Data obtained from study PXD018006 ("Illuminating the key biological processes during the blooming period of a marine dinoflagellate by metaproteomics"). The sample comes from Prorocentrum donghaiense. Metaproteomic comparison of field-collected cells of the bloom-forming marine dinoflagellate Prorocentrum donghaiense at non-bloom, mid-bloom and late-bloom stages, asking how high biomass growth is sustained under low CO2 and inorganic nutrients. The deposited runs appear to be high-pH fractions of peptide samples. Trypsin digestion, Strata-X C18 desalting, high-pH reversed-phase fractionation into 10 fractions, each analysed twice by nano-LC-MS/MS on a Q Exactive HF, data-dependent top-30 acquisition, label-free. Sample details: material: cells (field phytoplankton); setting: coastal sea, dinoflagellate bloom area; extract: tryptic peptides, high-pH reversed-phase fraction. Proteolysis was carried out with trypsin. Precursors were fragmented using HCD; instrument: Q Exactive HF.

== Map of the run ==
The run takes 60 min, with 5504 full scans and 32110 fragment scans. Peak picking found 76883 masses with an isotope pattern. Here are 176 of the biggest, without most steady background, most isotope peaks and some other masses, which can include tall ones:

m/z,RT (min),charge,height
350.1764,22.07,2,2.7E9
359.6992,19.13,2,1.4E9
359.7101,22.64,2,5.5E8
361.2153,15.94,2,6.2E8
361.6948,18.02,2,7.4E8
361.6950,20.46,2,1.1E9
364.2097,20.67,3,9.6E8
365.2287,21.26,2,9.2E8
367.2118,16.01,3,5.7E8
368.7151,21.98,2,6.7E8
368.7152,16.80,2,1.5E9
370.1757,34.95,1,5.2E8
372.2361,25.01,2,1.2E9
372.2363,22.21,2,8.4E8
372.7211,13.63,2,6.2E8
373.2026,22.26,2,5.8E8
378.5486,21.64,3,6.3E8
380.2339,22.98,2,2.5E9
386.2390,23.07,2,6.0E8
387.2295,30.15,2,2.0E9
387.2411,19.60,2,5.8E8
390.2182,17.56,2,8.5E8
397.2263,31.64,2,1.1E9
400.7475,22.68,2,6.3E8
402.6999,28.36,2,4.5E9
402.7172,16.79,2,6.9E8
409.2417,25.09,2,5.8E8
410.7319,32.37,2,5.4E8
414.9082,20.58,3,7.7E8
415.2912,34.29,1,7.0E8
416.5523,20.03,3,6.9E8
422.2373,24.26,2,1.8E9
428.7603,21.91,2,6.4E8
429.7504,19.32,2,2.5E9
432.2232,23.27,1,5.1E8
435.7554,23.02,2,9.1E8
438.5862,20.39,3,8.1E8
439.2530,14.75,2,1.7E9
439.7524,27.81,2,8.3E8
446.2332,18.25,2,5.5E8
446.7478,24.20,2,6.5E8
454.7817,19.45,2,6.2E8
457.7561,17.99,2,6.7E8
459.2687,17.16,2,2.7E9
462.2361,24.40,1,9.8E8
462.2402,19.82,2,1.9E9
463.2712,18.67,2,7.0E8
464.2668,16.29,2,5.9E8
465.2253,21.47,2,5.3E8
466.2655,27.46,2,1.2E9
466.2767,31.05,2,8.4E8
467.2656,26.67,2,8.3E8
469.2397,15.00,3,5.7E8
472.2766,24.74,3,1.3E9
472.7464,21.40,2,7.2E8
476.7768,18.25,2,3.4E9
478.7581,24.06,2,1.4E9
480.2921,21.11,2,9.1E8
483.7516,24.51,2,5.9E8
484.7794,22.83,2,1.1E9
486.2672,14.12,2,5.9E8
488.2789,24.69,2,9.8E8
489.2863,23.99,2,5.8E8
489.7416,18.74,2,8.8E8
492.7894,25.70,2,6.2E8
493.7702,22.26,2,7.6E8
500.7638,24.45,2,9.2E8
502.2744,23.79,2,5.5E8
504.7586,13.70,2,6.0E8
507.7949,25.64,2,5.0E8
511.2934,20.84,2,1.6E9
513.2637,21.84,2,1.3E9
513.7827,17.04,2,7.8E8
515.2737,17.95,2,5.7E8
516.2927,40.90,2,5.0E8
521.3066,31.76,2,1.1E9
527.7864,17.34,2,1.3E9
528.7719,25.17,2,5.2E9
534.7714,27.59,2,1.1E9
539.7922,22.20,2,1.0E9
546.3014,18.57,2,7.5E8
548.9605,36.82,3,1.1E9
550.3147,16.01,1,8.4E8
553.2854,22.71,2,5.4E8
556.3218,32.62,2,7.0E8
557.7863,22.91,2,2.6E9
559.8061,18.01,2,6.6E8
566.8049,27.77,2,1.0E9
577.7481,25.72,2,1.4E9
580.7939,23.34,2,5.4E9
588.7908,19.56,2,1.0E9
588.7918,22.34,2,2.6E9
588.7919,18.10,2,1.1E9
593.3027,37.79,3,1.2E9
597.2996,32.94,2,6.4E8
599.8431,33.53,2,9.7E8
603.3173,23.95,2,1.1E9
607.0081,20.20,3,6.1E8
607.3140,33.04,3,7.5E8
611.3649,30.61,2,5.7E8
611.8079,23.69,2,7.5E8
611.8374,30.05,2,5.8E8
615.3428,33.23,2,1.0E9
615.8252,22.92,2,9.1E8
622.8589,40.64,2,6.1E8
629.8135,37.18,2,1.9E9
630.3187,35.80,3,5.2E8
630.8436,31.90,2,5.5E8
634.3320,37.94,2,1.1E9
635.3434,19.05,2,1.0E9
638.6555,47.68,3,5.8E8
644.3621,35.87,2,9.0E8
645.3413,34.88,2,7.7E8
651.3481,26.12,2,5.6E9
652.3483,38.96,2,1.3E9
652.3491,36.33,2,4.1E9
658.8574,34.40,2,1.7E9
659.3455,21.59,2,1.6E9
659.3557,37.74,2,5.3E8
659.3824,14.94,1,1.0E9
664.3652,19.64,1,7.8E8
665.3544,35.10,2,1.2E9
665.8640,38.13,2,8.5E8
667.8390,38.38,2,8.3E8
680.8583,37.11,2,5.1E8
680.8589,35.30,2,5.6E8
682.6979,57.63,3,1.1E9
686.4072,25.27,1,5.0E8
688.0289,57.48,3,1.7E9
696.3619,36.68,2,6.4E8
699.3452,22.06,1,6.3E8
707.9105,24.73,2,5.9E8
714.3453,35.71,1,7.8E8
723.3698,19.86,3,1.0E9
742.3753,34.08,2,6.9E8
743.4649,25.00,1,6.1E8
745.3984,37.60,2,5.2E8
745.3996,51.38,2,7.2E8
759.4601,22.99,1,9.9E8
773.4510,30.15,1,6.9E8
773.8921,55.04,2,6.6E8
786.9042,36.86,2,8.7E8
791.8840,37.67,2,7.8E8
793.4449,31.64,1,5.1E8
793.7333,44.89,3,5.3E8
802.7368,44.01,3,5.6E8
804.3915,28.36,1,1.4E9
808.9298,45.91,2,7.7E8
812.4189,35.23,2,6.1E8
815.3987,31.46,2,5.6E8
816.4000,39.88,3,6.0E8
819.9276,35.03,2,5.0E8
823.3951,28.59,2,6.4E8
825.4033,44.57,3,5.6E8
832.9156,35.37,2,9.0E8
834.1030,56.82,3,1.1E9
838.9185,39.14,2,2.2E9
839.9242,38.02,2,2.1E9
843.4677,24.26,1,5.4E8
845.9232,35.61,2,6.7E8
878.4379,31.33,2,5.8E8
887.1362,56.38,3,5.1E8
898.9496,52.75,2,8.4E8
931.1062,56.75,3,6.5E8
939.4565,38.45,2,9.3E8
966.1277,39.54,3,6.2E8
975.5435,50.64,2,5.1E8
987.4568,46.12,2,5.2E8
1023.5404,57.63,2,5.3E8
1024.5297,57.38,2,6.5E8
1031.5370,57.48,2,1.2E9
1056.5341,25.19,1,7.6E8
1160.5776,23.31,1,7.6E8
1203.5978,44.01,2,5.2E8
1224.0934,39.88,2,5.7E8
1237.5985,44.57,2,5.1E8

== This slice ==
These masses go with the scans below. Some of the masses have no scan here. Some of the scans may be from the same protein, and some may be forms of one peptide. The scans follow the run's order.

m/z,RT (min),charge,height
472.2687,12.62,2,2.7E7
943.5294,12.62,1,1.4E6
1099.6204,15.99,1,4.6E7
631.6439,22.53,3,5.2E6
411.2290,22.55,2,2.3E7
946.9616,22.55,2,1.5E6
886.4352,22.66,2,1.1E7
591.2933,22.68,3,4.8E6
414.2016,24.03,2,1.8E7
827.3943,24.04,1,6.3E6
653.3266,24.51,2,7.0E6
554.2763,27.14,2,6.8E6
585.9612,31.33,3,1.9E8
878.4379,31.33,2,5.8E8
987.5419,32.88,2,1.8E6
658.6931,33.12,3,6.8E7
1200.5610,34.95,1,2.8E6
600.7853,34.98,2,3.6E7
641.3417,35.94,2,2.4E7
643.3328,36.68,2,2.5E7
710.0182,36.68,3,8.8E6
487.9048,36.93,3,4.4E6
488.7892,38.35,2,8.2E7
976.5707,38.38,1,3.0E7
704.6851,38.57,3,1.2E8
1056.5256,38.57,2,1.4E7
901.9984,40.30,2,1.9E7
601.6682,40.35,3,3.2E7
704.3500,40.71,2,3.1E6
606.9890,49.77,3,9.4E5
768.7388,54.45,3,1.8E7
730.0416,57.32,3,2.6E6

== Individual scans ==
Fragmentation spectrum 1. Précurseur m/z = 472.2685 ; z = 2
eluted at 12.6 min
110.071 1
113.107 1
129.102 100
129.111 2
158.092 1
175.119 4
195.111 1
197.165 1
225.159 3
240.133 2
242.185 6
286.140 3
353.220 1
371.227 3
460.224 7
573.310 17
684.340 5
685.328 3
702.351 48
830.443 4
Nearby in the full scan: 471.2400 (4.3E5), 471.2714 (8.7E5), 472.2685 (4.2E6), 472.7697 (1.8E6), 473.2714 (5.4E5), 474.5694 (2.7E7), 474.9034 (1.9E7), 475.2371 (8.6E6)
Ranking:
1) LKELNNGR (prob. 98%)
Source protein: Plastid light harvesting protein (PCOR1329_LOCUS71005, A0ABN9WVS4, Prorocentrum cordatum)
Identified fragments:
| m/z | ion |
|---|---|
| 158.092 | y1-NH3 |
| 175.119 | y1 |
| 225.159 | b2-NH3 |
| 242.185 | b2 |
| 353.220 | b3-H2O |
| 371.227 | b3 |
| 460.224 | y4 |
| 573.310 | y5 |
| 684.340 | y6-H2O |
| 685.328 | y6-NH3 |
| 702.351 | y6 |
| 830.443 | y7 |

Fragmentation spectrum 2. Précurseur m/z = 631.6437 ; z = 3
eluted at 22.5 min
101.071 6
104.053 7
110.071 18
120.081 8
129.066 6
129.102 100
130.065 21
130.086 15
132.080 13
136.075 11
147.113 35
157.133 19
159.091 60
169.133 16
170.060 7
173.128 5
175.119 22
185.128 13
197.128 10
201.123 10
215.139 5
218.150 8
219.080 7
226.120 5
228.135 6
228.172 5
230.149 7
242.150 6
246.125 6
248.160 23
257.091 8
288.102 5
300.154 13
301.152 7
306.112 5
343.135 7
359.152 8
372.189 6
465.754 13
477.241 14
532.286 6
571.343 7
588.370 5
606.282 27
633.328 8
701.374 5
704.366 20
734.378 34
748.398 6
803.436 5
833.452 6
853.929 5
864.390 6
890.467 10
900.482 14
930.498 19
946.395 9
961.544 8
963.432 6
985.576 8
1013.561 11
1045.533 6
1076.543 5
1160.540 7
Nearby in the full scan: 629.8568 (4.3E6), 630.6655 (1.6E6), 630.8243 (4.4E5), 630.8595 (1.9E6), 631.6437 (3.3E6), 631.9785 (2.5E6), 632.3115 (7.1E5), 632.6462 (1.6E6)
Ranking:
1) WSSMIKDDPVKESNTR (prob. 99%)
Source protein: PPIase cyclophilin-type domain-containing protein (PCOR1329_LOCUS52793, A0ABN9V0K2, Prorocentrum cordatum)
Identified fragments:
| m/z | ion |
|---|---|
| 104.053 | imm. M |
| 159.091 | imm. W |
| 175.119 | y1 |
| 246.125 | a2 |
| 288.102 | SSM-H2O internal |
| 306.112 | SSM internal |
| 343.135 | b3-H2O |
| 465.754 | y8++ |
| 477.241 | y4 |
| 606.282 | y5 |
| 701.374 | y12++ |
| 734.378 | y6 |
| 833.452 | y7 |
| 853.929 | y15++ |
| 930.498 | y8 |
| 946.395 | b8-NH3 |
| 963.432 | b8 |
| 1045.533 | y9 |
| 1160.540 | y10 |

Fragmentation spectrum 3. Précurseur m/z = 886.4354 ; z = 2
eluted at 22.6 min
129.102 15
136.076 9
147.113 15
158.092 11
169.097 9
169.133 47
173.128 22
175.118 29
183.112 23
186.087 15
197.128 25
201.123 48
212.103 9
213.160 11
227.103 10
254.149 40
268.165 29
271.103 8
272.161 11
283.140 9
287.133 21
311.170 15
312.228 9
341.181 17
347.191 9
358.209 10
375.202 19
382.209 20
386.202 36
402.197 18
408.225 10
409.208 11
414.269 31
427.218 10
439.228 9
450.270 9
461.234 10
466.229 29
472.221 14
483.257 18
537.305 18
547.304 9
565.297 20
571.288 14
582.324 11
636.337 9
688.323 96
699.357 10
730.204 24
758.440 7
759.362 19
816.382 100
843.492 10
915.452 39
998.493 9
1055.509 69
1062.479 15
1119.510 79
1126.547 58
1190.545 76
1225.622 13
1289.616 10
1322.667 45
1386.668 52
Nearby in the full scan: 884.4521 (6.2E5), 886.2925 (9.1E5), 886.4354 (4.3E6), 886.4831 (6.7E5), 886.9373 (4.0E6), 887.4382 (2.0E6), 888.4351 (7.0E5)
Ranking:
1) VTANPVAGM(ox)VGAPSEAER (prob. 99%)
Source protein: Plastid light harvesting protein (PCOR1329_LOCUS71005, A0ABN9WVS4, Prorocentrum cordatum)
Identified fragments:
| m/z | ion |
|---|---|
| 158.092 | y1-NH3 |
| 169.097 | AP internal |
| 169.133 | PV-CO internal |
| 173.128 | a2 |
| 175.118 | y1 |
| 183.112 | b2-H2O |
| 186.087 | AN internal |
| 197.128 | PV internal |
| 201.123 | b2 |
| 212.103 | NP internal |
| 254.149 | b3-H2O |
| 268.165 | PVA internal |
| 272.161 | b3 |
| 283.140 | ANP internal |
| 287.133 | y2-NH3 |
| 311.170 | NPV internal |
| 358.209 | a4 |
| 375.202 | y3 |
| 382.209 | ANPV internal |
| 386.202 | b4 |
| 466.229 | b5-NH3 |
| 472.221 | PVAGM(ox) internal |
| 483.257 | b5 |
| 565.297 | b6-NH3 |
| 571.288 | PVAGM(ox)V internal |
| 582.324 | b6 |
| 636.337 | b7-NH3 |
| 688.323 | y6 |
| 759.362 | y7 |
| 816.382 | y8 |
| 915.452 | y9 |
| 998.493 | y10-CH4SO |
| 1055.509 | y11-CH4SO |
| 1062.479 | y10 |
| 1119.510 | y11 |
| 1126.547 | y12-CH4SO |
| 1190.545 | y12 |
| 1225.622 | y13-CH4SO |
| 1289.616 | y13 |
| 1322.667 | y14-CH4SO |
| 1386.668 | y14 |

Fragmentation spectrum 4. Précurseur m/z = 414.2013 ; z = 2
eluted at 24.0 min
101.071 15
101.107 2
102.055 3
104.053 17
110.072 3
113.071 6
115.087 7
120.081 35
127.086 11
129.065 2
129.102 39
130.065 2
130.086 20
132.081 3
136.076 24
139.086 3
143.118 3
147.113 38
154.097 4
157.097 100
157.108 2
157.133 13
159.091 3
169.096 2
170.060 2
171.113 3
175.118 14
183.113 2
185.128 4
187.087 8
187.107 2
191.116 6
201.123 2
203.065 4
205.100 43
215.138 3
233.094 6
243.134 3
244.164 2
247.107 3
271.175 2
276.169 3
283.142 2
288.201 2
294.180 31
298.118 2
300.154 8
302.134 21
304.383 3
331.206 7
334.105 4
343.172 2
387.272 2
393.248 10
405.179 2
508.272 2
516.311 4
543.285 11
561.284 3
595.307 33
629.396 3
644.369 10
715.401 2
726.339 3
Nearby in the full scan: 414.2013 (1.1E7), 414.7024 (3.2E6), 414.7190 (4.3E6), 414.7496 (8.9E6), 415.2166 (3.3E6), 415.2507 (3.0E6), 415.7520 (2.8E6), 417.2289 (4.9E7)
Ranking:
1) TMSDVFK (prob. 99%)
Source protein: RRM domain-containing protein (PCOR1329_LOCUS51424, A0ABN9UT49, Prorocentrum cordatum)
Identified fragments:
| m/z | ion |
|---|---|
| 101.107 | imm. K |
| 104.053 | imm. M |
| 120.081 | imm. F |
| 129.102 | y1-H2O |
| 130.086 | y1-NH3 |
| 147.113 | y1 |
| 205.100 | a2 |
| 233.094 | b2 |
| 276.169 | y2-H2O |
| 294.180 | y2 |
| 302.134 | SDV internal |
| 334.105 | MSD internal |
| 393.248 | y3 |
| 508.272 | y4 |
| 595.307 | y5 |
| 726.339 | y6 |

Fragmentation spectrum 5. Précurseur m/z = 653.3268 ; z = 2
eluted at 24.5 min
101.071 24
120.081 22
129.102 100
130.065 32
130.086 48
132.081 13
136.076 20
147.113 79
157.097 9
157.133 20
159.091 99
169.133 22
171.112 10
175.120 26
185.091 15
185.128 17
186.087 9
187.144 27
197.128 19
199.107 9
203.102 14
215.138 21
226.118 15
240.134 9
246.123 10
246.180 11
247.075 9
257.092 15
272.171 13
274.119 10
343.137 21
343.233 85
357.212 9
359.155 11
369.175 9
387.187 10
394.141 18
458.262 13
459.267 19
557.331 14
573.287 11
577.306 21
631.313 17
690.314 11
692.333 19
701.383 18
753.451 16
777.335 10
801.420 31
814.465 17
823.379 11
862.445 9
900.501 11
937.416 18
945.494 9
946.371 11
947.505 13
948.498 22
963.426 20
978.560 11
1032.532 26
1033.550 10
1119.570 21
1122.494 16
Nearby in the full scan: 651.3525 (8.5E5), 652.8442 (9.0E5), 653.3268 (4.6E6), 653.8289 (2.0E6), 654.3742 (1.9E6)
Against scan 2, this peptide measures about 587.27 Da lighter. Shared peaks include scan 2's b8. Shifted by that mass: scan 2's y6 to 147.113 (y1 here), y7 to 246.180 (y2 here), y8 to 343.233 (y3 here), y9 to 458.262 (y4 here).
Ranking:
1) WSSMIKDDPVK (prob. 99%)
Source protein: PPIase cyclophilin-type domain-containing protein (PCOR1329_LOCUS52793, A0ABN9V0K2, Prorocentrum cordatum)
Identified fragments:
| m/z | ion |
|---|---|
| 129.102 | y1-H2O |
| 130.086 | y1-NH3 |
| 147.113 | y1 |
| 159.091 | imm. W |
| 246.123 | a2 |
| 246.180 | y2 |
| 274.119 | b2 |
| 343.137 | b3-H2O |
| 343.233 | y3 |
| 357.212 | IKD internal |
| 359.155 | KDD internal |
| 458.262 | y4 |
| 573.287 | y5 |
| 701.383 | y6 |
| 814.465 | y7 |
| 945.494 | y8 |
| 963.426 | b8 |
| 1032.532 | y9 |
| 1119.570 | y10 |

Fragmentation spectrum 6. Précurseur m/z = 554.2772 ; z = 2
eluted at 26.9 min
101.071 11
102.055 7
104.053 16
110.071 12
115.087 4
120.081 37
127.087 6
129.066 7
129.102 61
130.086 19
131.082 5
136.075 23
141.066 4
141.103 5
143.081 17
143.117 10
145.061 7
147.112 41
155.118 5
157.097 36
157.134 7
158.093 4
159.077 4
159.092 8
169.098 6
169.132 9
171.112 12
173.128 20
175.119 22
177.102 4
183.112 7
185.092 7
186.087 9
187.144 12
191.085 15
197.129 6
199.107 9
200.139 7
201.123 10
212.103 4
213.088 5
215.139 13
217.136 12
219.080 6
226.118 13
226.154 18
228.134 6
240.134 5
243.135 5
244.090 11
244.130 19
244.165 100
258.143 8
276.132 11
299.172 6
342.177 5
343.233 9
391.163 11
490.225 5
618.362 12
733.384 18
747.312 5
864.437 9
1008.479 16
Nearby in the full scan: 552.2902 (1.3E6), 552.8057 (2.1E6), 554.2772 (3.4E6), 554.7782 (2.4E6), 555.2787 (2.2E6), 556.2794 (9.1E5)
Ranking:
1) VGSMDGAFVPK (prob. 99%)
Source protein: Aspartate ammonia-lyase (PCOR1329_LOCUS44742, A0ABN9U6A5, Prorocentrum cordatum)
Identified fragments:
| m/z | ion |
|---|---|
| 101.071 | GA-CO internal |
| 104.053 | imm. M |
| 120.081 | imm. F |
| 129.066 | GA internal |
| 129.102 | a2 |
| 130.086 | y1-NH3 |
| 145.061 | GS internal |
| 147.112 | y1 |
| 157.097 | b2 |
| 169.132 | VP-CO internal |
| 191.085 | SM-CO internal |
| 197.129 | VP internal |
| 219.080 | SM internal |
| 226.118 | b3-H2O |
| 226.154 | y2-H2O |
| 244.090 | DGA internal |
| 244.130 | b3 |
| 244.165 | y2 |
| 276.132 | GAF internal |
| 343.233 | y3 |
| 391.163 | DGAF internal |
| 618.362 | y6 |
| 733.384 | y7 |
| 747.312 | b8-H2O |
| 864.437 | y8 |
| 1008.479 | y10 |

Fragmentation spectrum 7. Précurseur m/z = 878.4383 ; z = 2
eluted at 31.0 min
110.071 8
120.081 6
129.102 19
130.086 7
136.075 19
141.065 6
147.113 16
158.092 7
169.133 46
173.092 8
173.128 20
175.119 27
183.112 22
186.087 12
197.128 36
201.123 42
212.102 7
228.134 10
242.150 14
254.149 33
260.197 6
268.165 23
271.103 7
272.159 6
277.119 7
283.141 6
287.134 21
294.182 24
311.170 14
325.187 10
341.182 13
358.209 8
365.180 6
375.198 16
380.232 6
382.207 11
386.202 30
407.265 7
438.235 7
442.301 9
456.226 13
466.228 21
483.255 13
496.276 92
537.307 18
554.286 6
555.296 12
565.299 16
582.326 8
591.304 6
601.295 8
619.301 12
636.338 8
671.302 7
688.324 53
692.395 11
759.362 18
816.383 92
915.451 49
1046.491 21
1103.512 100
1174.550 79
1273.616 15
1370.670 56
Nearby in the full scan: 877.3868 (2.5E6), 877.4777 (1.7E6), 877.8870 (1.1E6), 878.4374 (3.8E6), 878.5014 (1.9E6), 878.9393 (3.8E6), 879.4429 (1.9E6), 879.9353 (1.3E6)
Against scan 3, the neutral mass is about 15.99 Da lighter. The peaks in common include scan 3's b5, b6, y1, y3, y6, y7, y8 and y9. Moved by the same mass: scan 3's y10 to 1046.491, y11 to 1103.512, y12 to 1174.550, y13 to 1273.616, y14 to 1370.670.
Ranking:
1) VTANPVAGMVGAPSEAER (prob. 99%)
Source protein: Plastid light harvesting protein (PCOR1329_LOCUS71005, A0ABN9WVS4, Prorocentrum cordatum)
Identified fragments:
| m/z | ion |
|---|---|
| 158.092 | y1-NH3 |
| 169.133 | PV-CO internal |
| 173.092 | TA internal |
| 173.128 | a2 |
| 175.119 | y1 |
| 183.112 | b2-H2O |
| 186.087 | AN internal |
| 197.128 | PV internal |
| 201.123 | b2 |
| 212.102 | NP internal |
| 228.134 | VAG internal |
| 254.149 | b3-H2O |
| 268.165 | PVA internal |
| 272.159 | b3 |
| 283.141 | ANP internal |
| 287.134 | y2-NH3 |
| 311.170 | NPV internal |
| 325.187 | PVAG internal |
| 358.209 | a4 |
| 375.198 | y3 |
| 382.207 | ANPV internal |
| 386.202 | b4 |
| 456.226 | PVAGM internal |
| 466.228 | b5-NH3 |
| 483.255 | b5 |
| 555.296 | PVAGMV internal |
| 565.299 | b6-NH3 |
| 582.326 | b6 |
| 636.338 | b7-NH3 |
| 671.302 | y6-NH3 |
| 688.324 | y6 |
| 759.362 | y7 |
| 816.383 | y8 |
| 915.451 | y9 |
| 1046.491 | y10 |
| 1103.512 | y11 |
| 1174.550 | y12 |
| 1273.616 | y13 |
| 1370.670 | y14 |

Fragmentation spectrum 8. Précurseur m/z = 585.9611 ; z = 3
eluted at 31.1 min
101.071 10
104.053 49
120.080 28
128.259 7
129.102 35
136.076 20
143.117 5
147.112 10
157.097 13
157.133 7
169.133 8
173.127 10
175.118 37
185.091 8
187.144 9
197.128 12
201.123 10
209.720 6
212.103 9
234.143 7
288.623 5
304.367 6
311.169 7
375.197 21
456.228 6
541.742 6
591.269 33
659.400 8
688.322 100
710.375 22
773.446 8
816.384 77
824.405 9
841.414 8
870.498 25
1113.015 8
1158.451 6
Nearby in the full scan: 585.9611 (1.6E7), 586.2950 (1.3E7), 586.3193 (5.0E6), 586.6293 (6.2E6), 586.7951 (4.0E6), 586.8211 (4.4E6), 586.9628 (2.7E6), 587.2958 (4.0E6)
Same neutral mass as scan 7, in a different charge state and at about the same time. Recurring here: that scan's b2, y1, y3, y6 and y8.
Ranking:
1) VTANPVAGMVGAPSEAER (prob. 90%)
Source protein: Plastid light harvesting protein (PCOR1329_LOCUS71005, A0ABN9WVS4, Prorocentrum cordatum)
Identified fragments:
| m/z | ion |
|---|---|
| 104.053 | imm. M |
| 129.102 | VG-CO internal |
| 157.097 | VG internal |
| 169.133 | PV-CO internal |
| 173.127 | a2 |
| 175.118 | y1 |
| 185.091 | PS internal |
| 197.128 | PV internal |
| 201.123 | b2 |
| 212.103 | NP internal |
| 311.169 | NPV internal |
| 375.197 | y3 |
| 456.228 | PVAGM internal |
| 591.269 | y5 |
| 688.322 | y6 |
| 710.375 | b8 |
| 816.384 | y8 |
| 841.414 | b9 |

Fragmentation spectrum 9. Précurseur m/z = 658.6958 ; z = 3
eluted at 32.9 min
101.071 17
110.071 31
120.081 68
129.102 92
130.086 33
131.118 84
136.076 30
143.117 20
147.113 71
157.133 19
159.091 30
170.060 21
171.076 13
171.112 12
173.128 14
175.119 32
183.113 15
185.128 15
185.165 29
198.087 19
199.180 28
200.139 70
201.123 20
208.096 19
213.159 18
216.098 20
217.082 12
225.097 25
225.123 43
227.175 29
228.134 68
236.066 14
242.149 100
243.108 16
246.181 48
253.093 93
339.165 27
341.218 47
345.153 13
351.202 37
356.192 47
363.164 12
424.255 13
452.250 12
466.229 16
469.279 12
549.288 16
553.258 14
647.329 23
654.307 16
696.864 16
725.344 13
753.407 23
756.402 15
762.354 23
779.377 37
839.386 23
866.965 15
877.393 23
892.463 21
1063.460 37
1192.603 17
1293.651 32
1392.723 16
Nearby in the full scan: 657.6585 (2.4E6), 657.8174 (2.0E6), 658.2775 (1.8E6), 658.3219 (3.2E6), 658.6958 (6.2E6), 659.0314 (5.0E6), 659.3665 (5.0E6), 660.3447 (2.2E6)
Ranking:
1) LQNILVTGD(me)KVSETSEVK (prob. 45%)
2) LQNILVTGDK(me)VSETSEVK (prob. 25%)
Localization is not certain.
Source protein: Protein kinase domain-containing protein (PCOR1329_LOCUS57454, A0ABN9VHE1, Prorocentrum cordatum), if the peptide is right
Identified fragments (top candidate):
| m/z | ion |
|---|---|
| 101.071 | imm. Q |
| 129.102 | y1-H2O |
| 130.086 | y1-NH3 |
| 147.113 | y1 |
| 225.123 | b2-NH3 |
| 242.149 | b2 |
| 246.181 | y2 |
| 339.165 | b3-NH3 |
| 341.218 | NIL internal |
| 356.192 | b3 |
| 452.250 | b4-NH3 |
| 469.279 | b4 |
| 647.329 | y12++ |
| 696.864 | y13++ |
| 753.407 | y14++ |
| 762.354 | y7-NH3 |
| 779.377 | y7 |
| 866.965 | y16++ |
| 1192.603 | y11 |
| 1293.651 | y12 |
| 1392.723 | y13 |

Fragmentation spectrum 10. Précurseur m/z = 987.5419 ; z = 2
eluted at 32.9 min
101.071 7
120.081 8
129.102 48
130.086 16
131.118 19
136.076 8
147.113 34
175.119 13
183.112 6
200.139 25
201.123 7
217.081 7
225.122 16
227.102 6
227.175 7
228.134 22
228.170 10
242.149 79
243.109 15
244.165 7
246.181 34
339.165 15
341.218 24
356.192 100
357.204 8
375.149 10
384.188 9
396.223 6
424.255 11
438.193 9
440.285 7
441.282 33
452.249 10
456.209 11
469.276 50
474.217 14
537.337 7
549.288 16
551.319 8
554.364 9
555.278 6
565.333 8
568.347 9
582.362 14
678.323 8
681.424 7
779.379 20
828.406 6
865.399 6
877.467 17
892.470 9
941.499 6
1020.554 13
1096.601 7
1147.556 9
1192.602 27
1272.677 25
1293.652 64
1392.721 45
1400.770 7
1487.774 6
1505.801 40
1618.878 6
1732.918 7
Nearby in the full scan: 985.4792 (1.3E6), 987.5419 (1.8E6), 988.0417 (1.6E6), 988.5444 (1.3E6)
Ranking:
1) LQNILVTGDK(me)VSETSEVK (prob. 60%)
2) LQNILVTGDKVSE(me)TSEVK (prob. 10%)
3) LQNILVTGDKVSETSE(me)VK (prob. 10%)
Localization is not certain.
Source protein: Protein kinase domain-containing protein (PCOR1329_LOCUS57454, A0ABN9VHE1, Prorocentrum cordatum), if the peptide is right
Identified fragments (top candidate):
| m/z | ion |
|---|---|
| 101.071 | imm. Q |
| 129.102 | y1-H2O |
| 130.086 | y1-NH3 |
| 147.113 | y1 |
| 183.112 | VT-H2O internal |
| 200.139 | NI-CO internal |
| 201.123 | VT internal |
| 217.081 | SE internal |
| 225.122 | b2-NH3 |
| 227.175 | IL internal |
| 228.134 | NI internal |
| 228.170 | y2-H2O |
| 242.149 | b2 |
| 243.109 | QN internal |
| 246.181 | y2 |
| 339.165 | b3-NH3 |
| 341.218 | NIL internal |
| 356.192 | b3 |
| 440.285 | NILV internal |
| 441.282 | a4 |
| 452.249 | b4-NH3 |
| 469.276 | b4 |
| 554.364 | a5 |
| 565.333 | b5-NH3 |
| 582.362 | b5 |
| 681.424 | b6 |
| 779.379 | y7 |
| 1020.554 | y9 |
| 1192.602 | y11 |
| 1293.652 | y12 |
| 1392.721 | y13 |
| 1505.801 | y14 |
| 1618.878 | y15 |
| 1732.918 | y16 |

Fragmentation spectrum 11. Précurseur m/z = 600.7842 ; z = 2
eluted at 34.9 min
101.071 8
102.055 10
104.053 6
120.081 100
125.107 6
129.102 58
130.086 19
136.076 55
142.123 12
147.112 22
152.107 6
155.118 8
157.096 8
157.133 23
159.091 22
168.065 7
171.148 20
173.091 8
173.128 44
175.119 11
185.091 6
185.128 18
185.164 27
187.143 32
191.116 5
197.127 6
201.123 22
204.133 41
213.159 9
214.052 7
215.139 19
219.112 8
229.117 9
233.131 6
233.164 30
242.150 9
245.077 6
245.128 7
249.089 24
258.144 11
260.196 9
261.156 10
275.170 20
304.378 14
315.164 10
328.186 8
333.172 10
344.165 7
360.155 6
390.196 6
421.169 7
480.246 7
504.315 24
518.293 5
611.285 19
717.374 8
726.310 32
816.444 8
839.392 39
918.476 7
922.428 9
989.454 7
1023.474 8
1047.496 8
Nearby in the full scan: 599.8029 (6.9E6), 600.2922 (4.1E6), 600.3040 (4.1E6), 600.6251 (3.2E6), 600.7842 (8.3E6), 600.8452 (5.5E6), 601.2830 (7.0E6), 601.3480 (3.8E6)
Ranking:
1) ITM(ox)LDMFEGK (prob. 99%)
Source protein: a variant or close relative of Plastid light harvesting protein (PCOR1329_LOCUS71005, A0ABN9WVS4, Prorocentrum cordatum)
Identified fragments:
| m/z | ion |
|---|---|
| 102.055 | imm. E |
| 104.053 | imm. M |
| 120.081 | imm. F |
| 129.102 | y1-H2O |
| 130.086 | y1-NH3 |
| 147.112 | y1 |
| 187.143 | a2 |
| 197.127 | b2-H2O |
| 204.133 | y2 |
| 215.139 | b2 |
| 315.164 | y3-H2O |
| 333.172 | y3 |
| 344.165 | b3-H2O |
| 360.155 | LDM internal |
| 480.246 | y4 |
| 611.285 | y5 |
| 726.310 | y6 |
| 839.392 | y7 |
| 922.428 | y8-CH4SO |
| 1023.474 | y9-CH4SO |

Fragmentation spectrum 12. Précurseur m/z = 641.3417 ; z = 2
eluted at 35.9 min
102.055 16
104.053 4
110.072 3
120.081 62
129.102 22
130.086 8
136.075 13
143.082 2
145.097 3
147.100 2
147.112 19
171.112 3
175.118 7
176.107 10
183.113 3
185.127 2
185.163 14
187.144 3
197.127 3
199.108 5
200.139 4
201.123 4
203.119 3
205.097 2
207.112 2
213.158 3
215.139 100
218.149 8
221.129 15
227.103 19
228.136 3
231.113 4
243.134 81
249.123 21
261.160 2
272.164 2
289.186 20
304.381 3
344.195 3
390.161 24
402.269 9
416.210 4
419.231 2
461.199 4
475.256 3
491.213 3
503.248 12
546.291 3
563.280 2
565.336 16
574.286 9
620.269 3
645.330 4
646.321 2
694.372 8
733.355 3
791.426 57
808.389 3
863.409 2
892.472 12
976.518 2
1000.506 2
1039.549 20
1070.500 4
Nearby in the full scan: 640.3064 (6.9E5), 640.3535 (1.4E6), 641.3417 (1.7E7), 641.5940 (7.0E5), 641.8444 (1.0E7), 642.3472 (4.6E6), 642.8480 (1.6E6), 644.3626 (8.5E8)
Ranking:
1) LEFTPEYIAAK (prob. 99%)
Source protein: Transketolase-like pyrimidine-binding domain-containing protein (PCOR1329_LOCUS22205, A0ABN9RN29, Prorocentrum cordatum)
Identified fragments:
| m/z | ion |
|---|---|
| 102.055 | imm. E |
| 120.081 | imm. F |
| 129.102 | y1-H2O |
| 130.086 | y1-NH3 |
| 136.075 | imm. Y |
| 143.082 | AA internal |
| 147.112 | y1 |
| 171.112 | TP-CO internal |
| 185.127 | IA internal |
| 199.108 | TP internal |
| 200.139 | y2-H2O |
| 201.123 | y2-NH3 |
| 215.139 | a2 |
| 218.149 | y2 |
| 221.129 | FT-CO internal |
| 227.103 | PE internal |
| 231.113 | FT-H2O internal |
| 243.134 | b2 |
| 249.123 | FT internal |
| 272.164 | y3-NH3 |
| 289.186 | y3 |
| 402.269 | y4 |
| 491.213 | TPEY internal |
| 503.248 | PEYI internal |
| 565.336 | y5 |
| 574.286 | PEYIA internal |
| 694.372 | y6 |
| 791.426 | y7 |
| 892.472 | y8 |
| 1039.549 | y9 |

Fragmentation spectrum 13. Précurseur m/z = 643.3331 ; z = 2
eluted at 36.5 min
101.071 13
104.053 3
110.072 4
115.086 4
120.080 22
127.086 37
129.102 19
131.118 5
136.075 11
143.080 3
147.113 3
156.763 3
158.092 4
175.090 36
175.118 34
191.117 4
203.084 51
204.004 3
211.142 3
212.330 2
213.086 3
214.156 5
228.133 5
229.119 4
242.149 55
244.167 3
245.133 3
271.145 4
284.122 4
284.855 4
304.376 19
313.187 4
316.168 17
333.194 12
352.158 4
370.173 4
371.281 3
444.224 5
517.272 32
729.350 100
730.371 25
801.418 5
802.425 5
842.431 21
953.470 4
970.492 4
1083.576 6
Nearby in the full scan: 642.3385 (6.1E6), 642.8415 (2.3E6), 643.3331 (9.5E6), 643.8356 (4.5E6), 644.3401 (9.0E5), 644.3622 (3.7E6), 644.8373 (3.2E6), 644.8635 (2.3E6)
Ranking:
1) AMLQIPDNLDR (prob. 90%)
Source protein: GrpE protein homolog (PCOR1329_LOCUS28137, A0ABN9SAX5, Prorocentrum cordatum)
Identified fragments:
| m/z | ion |
|---|---|
| 101.071 | imm. Q |
| 104.053 | imm. M |
| 158.092 | y1-NH3 |
| 175.090 | a2 |
| 175.118 | y1 |
| 203.084 | b2 |
| 211.142 | IP internal |
| 213.086 | PD internal |
| 214.156 | LQ-CO internal |
| 228.133 | NL internal |
| 229.119 | LD internal |
| 242.149 | LQ internal |
| 245.133 | ML internal |
| 316.168 | b3 |
| 444.224 | b4 |
| 517.272 | y4 |
| 729.350 | y6 |
| 842.431 | y7 |
| 953.470 | y8-NH3 |
| 970.492 | y8 |
| 1083.576 | y9 |

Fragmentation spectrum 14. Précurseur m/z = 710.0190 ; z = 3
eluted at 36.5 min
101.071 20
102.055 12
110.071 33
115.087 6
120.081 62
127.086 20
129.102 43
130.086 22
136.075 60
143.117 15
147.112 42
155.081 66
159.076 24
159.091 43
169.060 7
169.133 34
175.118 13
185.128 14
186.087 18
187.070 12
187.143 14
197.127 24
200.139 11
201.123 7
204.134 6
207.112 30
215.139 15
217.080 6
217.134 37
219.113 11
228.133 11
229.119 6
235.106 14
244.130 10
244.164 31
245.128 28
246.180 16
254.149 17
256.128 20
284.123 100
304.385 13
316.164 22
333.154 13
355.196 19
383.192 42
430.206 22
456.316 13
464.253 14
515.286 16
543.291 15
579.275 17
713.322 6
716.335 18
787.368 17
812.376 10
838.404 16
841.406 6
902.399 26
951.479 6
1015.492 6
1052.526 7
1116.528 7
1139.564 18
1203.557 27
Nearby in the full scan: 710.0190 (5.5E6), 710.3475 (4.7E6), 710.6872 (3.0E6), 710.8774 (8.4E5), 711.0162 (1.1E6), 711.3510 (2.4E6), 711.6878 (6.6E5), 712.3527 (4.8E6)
Ranking:
1) VPGEPFANLSTLDAHDAM(ox)VK (prob. 99%)
Source protein: Plastid light harvesting protein (PCOR1329_LOCUS71005, A0ABN9WVS4, Prorocentrum cordatum)
Identified fragments:
| m/z | ion |
|---|---|
| 102.055 | imm. E |
| 110.071 | imm. H |
| 120.081 | imm. F |
| 129.102 | y1-H2O |
| 130.086 | y1-NH3 |
| 147.112 | y1 |
| 169.133 | a2 |
| 197.127 | b2 |
| 246.180 | y2 |
| 254.149 | b3 |
| 284.123 | PGE internal |
| 316.164 | PFA internal |
| 333.154 | FAN internal |
| 355.196 | a4 |
| 383.192 | b4 |
| 430.206 | PFAN internal |
| 464.253 | y4 |
| 543.291 | PFANL internal |
| 579.275 | y5 |
| 716.335 | y6 |
| 787.368 | y7 |
| 812.376 | b8 |
| 838.404 | y8-CH4SO |
| 902.399 | y8 |
| 951.479 | y9-CH4SO |
| 1015.492 | y9 |
| 1052.526 | y10-CH4SO |
| 1116.528 | y10 |
| 1139.564 | y11-CH4SO |
| 1203.557 | y11 |

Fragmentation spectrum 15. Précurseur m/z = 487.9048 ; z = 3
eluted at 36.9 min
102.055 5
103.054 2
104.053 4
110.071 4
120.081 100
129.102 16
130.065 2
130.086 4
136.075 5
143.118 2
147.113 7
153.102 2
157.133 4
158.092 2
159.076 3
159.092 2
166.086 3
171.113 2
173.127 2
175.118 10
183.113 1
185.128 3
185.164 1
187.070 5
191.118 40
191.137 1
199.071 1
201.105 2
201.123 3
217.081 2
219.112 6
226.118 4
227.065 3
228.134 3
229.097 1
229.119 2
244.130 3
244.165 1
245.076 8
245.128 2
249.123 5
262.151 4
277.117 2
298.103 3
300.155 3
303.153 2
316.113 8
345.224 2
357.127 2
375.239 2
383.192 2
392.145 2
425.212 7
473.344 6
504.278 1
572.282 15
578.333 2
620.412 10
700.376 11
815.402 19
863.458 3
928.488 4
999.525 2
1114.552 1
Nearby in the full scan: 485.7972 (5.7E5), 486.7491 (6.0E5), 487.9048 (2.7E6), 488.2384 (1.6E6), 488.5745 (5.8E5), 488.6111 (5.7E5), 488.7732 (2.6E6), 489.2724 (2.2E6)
Ranking:
1) AFEDAIDKFYSR (prob. 99%)
Source protein: Hexosyltransferase (PCOR1329_LOCUS71434, A0ABN9X1P6, Prorocentrum cordatum)
Identified fragments:
| m/z | ion |
|---|---|
| 102.055 | imm. E |
| 120.081 | imm. F |
| 136.075 | imm. Y |
| 157.133 | AI-CO internal |
| 158.092 | y1-NH3 |
| 159.076 | DA-CO internal |
| 175.118 | y1 |
| 185.128 | AI internal |
| 187.070 | DA internal |
| 191.118 | a2 |
| 201.105 | b2-H2O |
| 201.123 | ID-CO internal |
| 217.081 | ED-CO internal |
| 219.112 | b2 |
| 227.065 | ED-H2O internal |
| 229.119 | ID internal |
| 244.130 | DK internal |
| 245.076 | ED internal |
| 249.123 | FE-CO internal |
| 262.151 | y2 |
| 277.117 | FE internal |
| 298.103 | EDA-H2O internal |
| 300.155 | DAI internal |
| 316.113 | EDA internal |
| 392.145 | FED internal |
| 425.212 | y3 |
| 504.278 | IDKF internal |
| 572.282 | y4 |
| 700.376 | y5 |
| 815.402 | y6 |
| 928.488 | y7 |
| 999.525 | y8 |
| 1114.552 | y9 |

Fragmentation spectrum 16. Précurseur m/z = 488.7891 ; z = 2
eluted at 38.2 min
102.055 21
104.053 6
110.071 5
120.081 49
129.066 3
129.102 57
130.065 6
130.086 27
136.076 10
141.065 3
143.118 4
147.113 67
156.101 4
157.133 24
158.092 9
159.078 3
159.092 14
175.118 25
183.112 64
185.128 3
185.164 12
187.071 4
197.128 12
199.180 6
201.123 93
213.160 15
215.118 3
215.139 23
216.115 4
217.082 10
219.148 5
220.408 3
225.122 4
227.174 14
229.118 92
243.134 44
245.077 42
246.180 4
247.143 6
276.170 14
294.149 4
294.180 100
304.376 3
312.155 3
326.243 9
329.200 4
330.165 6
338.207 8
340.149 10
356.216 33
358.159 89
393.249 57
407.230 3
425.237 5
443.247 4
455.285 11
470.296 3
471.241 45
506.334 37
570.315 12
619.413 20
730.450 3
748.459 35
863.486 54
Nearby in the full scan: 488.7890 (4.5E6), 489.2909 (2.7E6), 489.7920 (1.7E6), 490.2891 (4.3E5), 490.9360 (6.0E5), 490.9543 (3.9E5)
Ranking:
1) LDEIIVFK (prob. 99%)
Source protein: Glutathione transferase (PCOR1329_LOCUS39468, A0ABN9TJE8, Prorocentrum cordatum)
Identified fragments:
| m/z | ion |
|---|---|
| 102.055 | imm. E |
| 120.081 | imm. F |
| 129.102 | y1-H2O |
| 130.086 | y1-NH3 |
| 147.113 | y1 |
| 185.164 | IV-CO internal |
| 199.180 | II-CO internal |
| 201.123 | a2 |
| 213.160 | IV internal |
| 215.139 | EI-CO internal |
| 217.082 | DE-CO internal |
| 219.148 | VF-CO internal |
| 225.122 | EI-H2O internal |
| 227.174 | II internal |
| 229.118 | b2 |
| 243.134 | EI internal |
| 245.077 | DE internal |
| 247.143 | VF internal |
| 276.170 | y2-H2O |
| 294.180 | y2 |
| 326.243 | IIV internal |
| 330.165 | a3 |
| 338.207 | EII-H2O internal |
| 340.149 | b3-H2O |
| 356.216 | EII internal |
| 358.159 | b3 |
| 393.249 | y3 |
| 443.247 | a4 |
| 455.285 | EIIV internal |
| 471.241 | b4 |
| 506.334 | y4 |
| 619.413 | y5 |
| 730.450 | y6-H2O |
| 748.459 | y6 |
| 863.486 | y7 |

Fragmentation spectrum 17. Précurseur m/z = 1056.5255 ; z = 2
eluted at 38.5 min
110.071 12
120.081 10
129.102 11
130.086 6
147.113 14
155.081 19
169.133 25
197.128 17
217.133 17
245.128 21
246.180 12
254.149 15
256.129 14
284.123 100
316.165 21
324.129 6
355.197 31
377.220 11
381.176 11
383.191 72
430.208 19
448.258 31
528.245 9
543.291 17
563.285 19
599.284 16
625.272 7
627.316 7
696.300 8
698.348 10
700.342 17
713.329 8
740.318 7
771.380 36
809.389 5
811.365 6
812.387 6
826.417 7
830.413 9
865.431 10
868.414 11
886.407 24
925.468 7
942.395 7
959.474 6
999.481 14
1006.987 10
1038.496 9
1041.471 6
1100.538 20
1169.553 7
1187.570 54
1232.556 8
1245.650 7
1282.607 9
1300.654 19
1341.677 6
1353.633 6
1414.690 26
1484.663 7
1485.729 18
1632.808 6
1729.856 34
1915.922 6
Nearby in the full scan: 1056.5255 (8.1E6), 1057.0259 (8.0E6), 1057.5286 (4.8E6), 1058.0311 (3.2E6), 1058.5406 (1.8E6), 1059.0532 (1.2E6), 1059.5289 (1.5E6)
Against scan 14, the neutral mass is about 16.00 Da lighter. Recurring here: scan 14's b2, b3, b4, b8, y1 and y2. Moved by the same mass: scan 14's y4 to 448.258, y5 to 563.285, y6 to 700.342, y7 to 771.380, y8 to 886.407.
Ranking:
1) VPGEPFANLSTLDAHDAMVK (prob. 99%)
Source protein: Plastid light harvesting protein (PCOR1329_LOCUS71005, A0ABN9WVS4, Prorocentrum cordatum)
Identified fragments:
| m/z | ion |
|---|---|
| 110.071 | imm. H |
| 120.081 | imm. F |
| 129.102 | y1-H2O |
| 130.086 | y1-NH3 |
| 147.113 | y1 |
| 155.081 | PG internal |
| 169.133 | a2 |
| 197.128 | b2 |
| 217.133 | PF-CO internal |
| 245.128 | PF internal |
| 246.180 | y2 |
| 254.149 | b3 |
| 284.123 | PGE internal |
| 316.165 | PFA internal |
| 324.129 | DAH internal |
| 355.197 | a4 |
| 377.220 | y3 |
| 381.176 | PGEP internal |
| 383.191 | b4 |
| 430.208 | PFAN internal |
| 448.258 | y4 |
| 528.245 | PGEPF internal |
| 543.291 | PFANL internal |
| 563.285 | y5 |
| 599.284 | PGEPFA internal |
| 627.316 | b6 |
| 698.348 | b7 |
| 700.342 | y6 |
| 771.380 | y7 |
| 812.387 | b8 |
| 865.431 | y16++ |
| 868.414 | b17++ |
| 886.407 | y8 |
| 925.468 | b9 |
| 999.481 | y9 |
| 1006.987 | y19++ |
| 1100.538 | y10 |
| 1169.553 | y11-H2O |
| 1187.570 | y11 |
| 1300.654 | y12 |
| 1341.677 | b13 |
| 1414.690 | y13 |
| 1485.729 | y14 |
| 1632.808 | y15 |
| 1729.856 | y16 |
| 1915.922 | y18 |

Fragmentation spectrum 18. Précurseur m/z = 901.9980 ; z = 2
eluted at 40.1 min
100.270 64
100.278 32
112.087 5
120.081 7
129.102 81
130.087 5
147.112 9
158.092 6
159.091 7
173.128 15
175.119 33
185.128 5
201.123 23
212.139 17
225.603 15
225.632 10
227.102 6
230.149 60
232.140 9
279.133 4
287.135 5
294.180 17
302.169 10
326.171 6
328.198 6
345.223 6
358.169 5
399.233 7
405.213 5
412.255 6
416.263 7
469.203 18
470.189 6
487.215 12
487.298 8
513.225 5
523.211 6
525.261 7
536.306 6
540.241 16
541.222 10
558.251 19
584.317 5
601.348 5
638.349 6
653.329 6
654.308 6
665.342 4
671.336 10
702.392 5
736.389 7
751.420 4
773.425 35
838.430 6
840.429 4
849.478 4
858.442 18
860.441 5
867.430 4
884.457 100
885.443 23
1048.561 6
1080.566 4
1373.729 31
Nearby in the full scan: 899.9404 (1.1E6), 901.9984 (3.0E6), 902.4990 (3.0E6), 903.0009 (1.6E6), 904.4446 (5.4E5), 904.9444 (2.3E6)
Ranking:
1) SLTKPEVAQIAELEFK (prob. 99%)
Source protein: Glutathione transferase (PCOR1329_LOCUS39468, A0ABN9TJE8, Prorocentrum cordatum)
Identified fragments:
| m/z | ion |
|---|---|
| 120.081 | imm. F |
| 129.102 | y1-H2O |
| 130.087 | y1-NH3 |
| 147.112 | y1 |
| 173.128 | a2 |
| 201.123 | b2 |
| 294.180 | y2 |
| 302.169 | b3 |
| 405.213 | y3-H2O |
| 412.255 | b4-H2O |
| 536.306 | y4 |
| 638.349 | b6-H2O |
| 665.342 | y5 |
| 736.389 | y6 |
| 751.420 | y13++ |
| 849.478 | y7 |
| 1048.561 | y9 |
| 1373.729 | y12 |

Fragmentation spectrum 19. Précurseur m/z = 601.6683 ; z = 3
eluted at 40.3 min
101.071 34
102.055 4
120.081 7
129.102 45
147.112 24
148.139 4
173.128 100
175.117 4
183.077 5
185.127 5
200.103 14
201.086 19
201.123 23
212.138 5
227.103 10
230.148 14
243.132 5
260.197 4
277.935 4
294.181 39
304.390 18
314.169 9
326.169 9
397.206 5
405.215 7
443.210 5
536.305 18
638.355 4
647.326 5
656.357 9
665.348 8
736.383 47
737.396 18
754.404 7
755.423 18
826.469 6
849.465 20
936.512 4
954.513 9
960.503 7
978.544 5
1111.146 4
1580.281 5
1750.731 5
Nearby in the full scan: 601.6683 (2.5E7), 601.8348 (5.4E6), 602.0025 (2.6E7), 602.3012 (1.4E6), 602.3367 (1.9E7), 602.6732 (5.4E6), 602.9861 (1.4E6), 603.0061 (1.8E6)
The same neutral mass as scan 18, in a different charge state and at about the same time. The peaks in common include that scan's b2, y1, y2, y4, y5, y6 and y7.
Ranking:
1) SLTKPEVAQIAELEFK (prob. 99%)
Source protein: Glutathione transferase (PCOR1329_LOCUS39468, A0ABN9TJE8, Prorocentrum cordatum)
Identified fragments:
| m/z | ion |
|---|---|
| 101.071 | imm. Q |
| 102.055 | imm. E |
| 120.081 | imm. F |
| 129.102 | y1-H2O |
| 147.112 | y1 |
| 173.128 | a2 |
| 183.077 | AE-H2O internal |
| 185.127 | IA internal |
| 200.103 | AQ internal |
| 201.086 | AE internal |
| 201.123 | b2 |
| 212.138 | TK-H2O internal |
| 227.103 | PE internal |
| 230.148 | TK internal |
| 243.132 | EL internal |
| 294.181 | y2 |
| 314.169 | IAE internal |
| 326.169 | PEV internal |
| 397.206 | PEVA internal |
| 405.215 | y3-H2O |
| 443.210 | AELE internal |
| 536.305 | y4 |
| 638.355 | b6-H2O |
| 647.326 | y5-H2O |
| 656.357 | b6 |
| 665.348 | y5 |
| 736.383 | y6 |
| 755.423 | b7 |
| 826.469 | b8 |
| 849.465 | y7 |
| 936.512 | b9-H2O |
| 954.513 | b9 |
| 960.503 | y8-NH3 |

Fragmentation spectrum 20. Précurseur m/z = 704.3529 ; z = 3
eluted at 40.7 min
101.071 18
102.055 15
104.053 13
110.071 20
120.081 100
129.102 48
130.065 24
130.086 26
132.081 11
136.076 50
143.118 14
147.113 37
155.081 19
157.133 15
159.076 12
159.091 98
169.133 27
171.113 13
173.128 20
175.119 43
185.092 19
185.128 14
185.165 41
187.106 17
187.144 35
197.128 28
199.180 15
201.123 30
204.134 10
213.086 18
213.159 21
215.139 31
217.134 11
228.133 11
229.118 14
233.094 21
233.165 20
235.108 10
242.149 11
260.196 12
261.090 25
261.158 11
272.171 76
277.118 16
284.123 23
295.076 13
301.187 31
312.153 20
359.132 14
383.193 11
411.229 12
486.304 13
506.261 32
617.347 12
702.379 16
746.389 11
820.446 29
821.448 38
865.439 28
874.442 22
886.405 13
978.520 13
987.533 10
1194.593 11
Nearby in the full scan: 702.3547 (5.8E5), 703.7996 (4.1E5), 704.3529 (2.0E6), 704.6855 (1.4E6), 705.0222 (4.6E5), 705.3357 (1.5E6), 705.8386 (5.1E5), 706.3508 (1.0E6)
Ranking:
1) VPGQPFANLSTLDAHDAMVK (prob. 50%)
Source protein: a variant or close relative of Plastid light harvesting protein (PCOR1329_LOCUS71005, A0ABN9WVS4, Prorocentrum cordatum), if the peptide is right
Identified fragments:
| m/z | ion |
|---|---|
| 101.071 | imm. Q |
| 104.053 | imm. M |
| 110.071 | imm. H |
| 120.081 | imm. F |
| 129.102 | y1-H2O |
| 130.086 | y1-NH3 |
| 147.113 | y1 |
| 169.133 | a2 |
| 197.128 | b2 |
| 865.439 | y16++ |
| 886.405 | y8 |

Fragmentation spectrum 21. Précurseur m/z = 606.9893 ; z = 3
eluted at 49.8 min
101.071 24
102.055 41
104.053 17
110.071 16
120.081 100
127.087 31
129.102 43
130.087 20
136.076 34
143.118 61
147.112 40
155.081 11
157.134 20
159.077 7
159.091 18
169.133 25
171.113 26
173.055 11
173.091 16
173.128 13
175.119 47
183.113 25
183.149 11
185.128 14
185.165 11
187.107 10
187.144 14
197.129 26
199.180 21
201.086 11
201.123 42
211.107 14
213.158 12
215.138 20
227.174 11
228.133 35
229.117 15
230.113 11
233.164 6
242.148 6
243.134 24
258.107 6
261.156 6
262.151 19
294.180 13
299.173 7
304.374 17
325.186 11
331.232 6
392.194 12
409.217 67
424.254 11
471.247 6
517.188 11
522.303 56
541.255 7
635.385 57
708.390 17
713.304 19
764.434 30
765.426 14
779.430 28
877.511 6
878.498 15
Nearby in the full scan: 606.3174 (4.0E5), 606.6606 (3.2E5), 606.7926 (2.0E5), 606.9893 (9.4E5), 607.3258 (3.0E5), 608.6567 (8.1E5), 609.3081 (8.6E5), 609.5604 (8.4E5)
Ranking:
1) LNPVTQDGDLELIFSR with an M+2 precursor (prob. 99%)
Source protein: Peptidyl-prolyl cis-trans isomerase (PCOR1329_LOCUS13614, A0ABN9QNX2, Prorocentrum cordatum)
Identified fragments:
| m/z | ion |
|---|---|
| 101.071 | imm. Q |
| 102.055 | imm. E |
| 120.081 | imm. F |
| 175.119 | y1 |
| 211.107 | b2-NH3 |
| 228.133 | b2 |
| 262.151 | y2 |
| 325.186 | b3 |
| 392.194 | y3-NH3 |
| 409.217 | y3 |
| 424.254 | b4 |
| 471.247 | DLEL internal |
| 522.303 | y4 |
| 635.385 | y5 |
| 764.434 | y6 |
| 877.511 | y7 |

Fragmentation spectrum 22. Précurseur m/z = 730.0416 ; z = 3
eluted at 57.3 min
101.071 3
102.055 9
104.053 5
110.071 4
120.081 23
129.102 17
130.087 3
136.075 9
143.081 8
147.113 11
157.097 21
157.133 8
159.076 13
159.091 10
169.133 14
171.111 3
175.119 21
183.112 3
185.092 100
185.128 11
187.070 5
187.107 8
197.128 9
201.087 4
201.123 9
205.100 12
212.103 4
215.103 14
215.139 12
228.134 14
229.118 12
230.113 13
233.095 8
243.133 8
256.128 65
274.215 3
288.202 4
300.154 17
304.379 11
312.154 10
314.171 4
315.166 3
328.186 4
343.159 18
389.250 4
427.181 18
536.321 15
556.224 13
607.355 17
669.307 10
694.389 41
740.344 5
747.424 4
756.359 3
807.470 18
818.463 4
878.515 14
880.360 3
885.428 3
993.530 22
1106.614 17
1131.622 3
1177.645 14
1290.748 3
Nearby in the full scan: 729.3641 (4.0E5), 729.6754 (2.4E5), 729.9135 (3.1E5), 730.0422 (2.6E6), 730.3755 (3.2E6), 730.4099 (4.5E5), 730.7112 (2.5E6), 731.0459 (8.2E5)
Ranking:
1) (ac)-AAASPVDDEIALDALSAFTIR (prob. 99%)
Source protein: Transketolase-like pyrimidine-binding domain-containing protein (PCOR1329_LOCUS22205, A0ABN9RN29, Prorocentrum cordatum)
Identified fragments:
| m/z | ion |
|---|---|
| 102.055 | imm. E |
| 120.081 | imm. F |
| 143.081 | AA internal |
| 157.097 | a2 |
| 157.133 | IA-CO internal |
| 159.076 | AS internal |
| 169.133 | PV-CO internal |
| 175.119 | y1 |
| 183.112 | LS-H2O internal |
| 185.092 | b2 |
| 185.128 | IA internal |
| 187.070 | DA internal |
| 187.107 | VD-CO internal |
| 197.128 | PV internal |
| 201.123 | LS internal |
| 212.103 | AAS-H2O internal |
| 215.103 | VD internal |
| 215.139 | TI internal |
| 228.134 | a3 |
| 229.118 | LD internal |
| 230.113 | AAS internal |
| 243.133 | EI internal |
| 256.128 | b3 |
| 288.202 | y2 |
| 300.154 | ALD internal |
| 312.154 | PVD internal |
| 314.171 | EIA internal |
| 315.166 | a4 |
| 343.159 | b4 |
| 389.250 | y3 |
| 427.181 | PVDD internal |
| 536.321 | y4 |
| 556.224 | PVDDE internal |
| 607.355 | y5 |
| 669.307 | PVDDEI internal |
| 694.389 | y6 |
| 807.470 | y7 |
| 878.515 | y8 |
| 880.360 | b9-H2O |
| 993.530 | y9 |
| 1106.614 | y10 |
| 1177.645 | y11 |
| 1290.748 | y12 |

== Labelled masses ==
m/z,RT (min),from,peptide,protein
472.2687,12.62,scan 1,LKELNNGR,Plastid light harvesting protein (A0ABN9WVS4)
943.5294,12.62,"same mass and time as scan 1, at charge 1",LKELNNGR,Plastid light harvesting protein (A0ABN9WVS4)
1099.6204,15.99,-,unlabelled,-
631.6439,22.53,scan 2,WSSMIKDDPVKESNTR,PPIase cyclophilin-type domain-containing protein (A0ABN9V0K2)
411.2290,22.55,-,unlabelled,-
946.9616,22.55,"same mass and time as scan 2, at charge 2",WSSMIKDDPVKESNTR,PPIase cyclophilin-type domain-containing protein (A0ABN9V0K2)
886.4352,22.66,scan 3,VTANPVAGM(ox)VGAPSEAER,Plastid light harvesting protein (A0ABN9WVS4)
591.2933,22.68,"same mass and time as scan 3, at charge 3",VTANPVAGM(ox)VGAPSEAER,Plastid light harvesting protein (A0ABN9WVS4)
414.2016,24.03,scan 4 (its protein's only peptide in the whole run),TMSDVFK,RRM domain-containing protein (A0ABN9UT49) (rests on one peptide)
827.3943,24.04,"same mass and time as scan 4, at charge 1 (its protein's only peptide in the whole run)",TMSDVFK,RRM domain-containing protein (A0ABN9UT49) (rests on one peptide)
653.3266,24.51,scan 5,WSSMIKDDPVK,PPIase cyclophilin-type domain-containing protein (A0ABN9V0K2)
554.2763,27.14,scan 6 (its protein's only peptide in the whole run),VGSMDGAFVPK,Aspartate ammonia-lyase (A0ABN9U6A5) (rests on one peptide)
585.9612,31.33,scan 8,VTANPVAGMVGAPSEAER,Plastid light harvesting protein (A0ABN9WVS4)
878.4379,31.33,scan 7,VTANPVAGMVGAPSEAER,Plastid light harvesting protein (A0ABN9WVS4)
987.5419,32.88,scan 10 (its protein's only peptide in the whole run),LQNILVTGDK(me)VSETSEVK (uncertain),"Protein kinase domain-containing protein (A0ABN9VHE1), if the peptide is right (rests on one peptide)"
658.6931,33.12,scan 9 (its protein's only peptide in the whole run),LQNILVTGD(me)KVSETSEVK (only a guess),"Protein kinase domain-containing protein (A0ABN9VHE1), if the peptide is right (rests on one peptide)"
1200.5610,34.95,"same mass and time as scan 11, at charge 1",ITM(ox)LDMFEGK,a variant or close relative of Plastid light harvesting protein (A0ABN9WVS4)
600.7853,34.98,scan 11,ITM(ox)LDMFEGK,a variant or close relative of Plastid light harvesting protein (A0ABN9WVS4)
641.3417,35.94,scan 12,LEFTPEYIAAK,Transketolase-like pyrimidine-binding domain-containing protein (A0ABN9RN29)
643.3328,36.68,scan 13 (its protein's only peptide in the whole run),AMLQIPDNLDR,GrpE protein homolog (A0ABN9SAX5) (rests on one peptide)
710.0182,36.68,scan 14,VPGEPFANLSTLDAHDAM(ox)VK,Plastid light harvesting protein (A0ABN9WVS4)
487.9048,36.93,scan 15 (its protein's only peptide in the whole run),AFEDAIDKFYSR,Hexosyltransferase (A0ABN9X1P6) (rests on one peptide)
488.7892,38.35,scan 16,LDEIIVFK,Glutathione transferase (A0ABN9TJE8)
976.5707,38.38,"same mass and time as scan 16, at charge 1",LDEIIVFK,Glutathione transferase (A0ABN9TJE8)
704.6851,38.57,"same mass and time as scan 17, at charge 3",VPGEPFANLSTLDAHDAMVK,Plastid light harvesting protein (A0ABN9WVS4)
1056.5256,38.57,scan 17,VPGEPFANLSTLDAHDAMVK,Plastid light harvesting protein (A0ABN9WVS4)
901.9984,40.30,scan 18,SLTKPEVAQIAELEFK,Glutathione transferase (A0ABN9TJE8)
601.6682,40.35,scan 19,SLTKPEVAQIAELEFK,Glutathione transferase (A0ABN9TJE8)
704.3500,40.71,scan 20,VPGQPFANLSTLDAHDAMVK (only a guess),"a variant or close relative of Plastid light harvesting protein (A0ABN9WVS4), if the peptide is right"
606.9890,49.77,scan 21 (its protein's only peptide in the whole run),LNPVTQDGDLELIFSR with an M+2 precursor,Peptidyl-prolyl cis-trans isomerase (A0ABN9QNX2) (rests on one peptide)
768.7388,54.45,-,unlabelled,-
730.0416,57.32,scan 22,(ac)-AAASPVDDEIALDALSAFTIR,Transketolase-like pyrimidine-binding domain-containing protein (A0ABN9RN29)

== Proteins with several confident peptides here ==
- Scans 1, 3, 7, 8, 11, 14 and 17: 4 peptides of Plastid light harvesting protein (PCOR1329_LOCUS71005, A0ABN9WVS4, Prorocentrum cordatum) or of its close relatives. Scan 20 may belong here too.
- Scans 2 and 5: 2 peptides of PPIase cyclophilin-type domain-containing protein (PCOR1329_LOCUS52793, A0ABN9V0K2, Prorocentrum cordatum). These scans cover residues 1562-1577 of its 1717 residues.
- Scans 12 and 22: 2 peptides of Transketolase-like pyrimidine-binding domain-containing protein (PCOR1329_LOCUS22205, A0ABN9RN29, Prorocentrum cordatum). These scans cover residues 2-22 and 794-804 of its 809 residues.
- Scans 16, 18 and 19: 2 peptides of Glutathione transferase (PCOR1329_LOCUS39468, A0ABN9TJE8, Prorocentrum cordatum). These scans cover residues 228-251 of its 357 residues.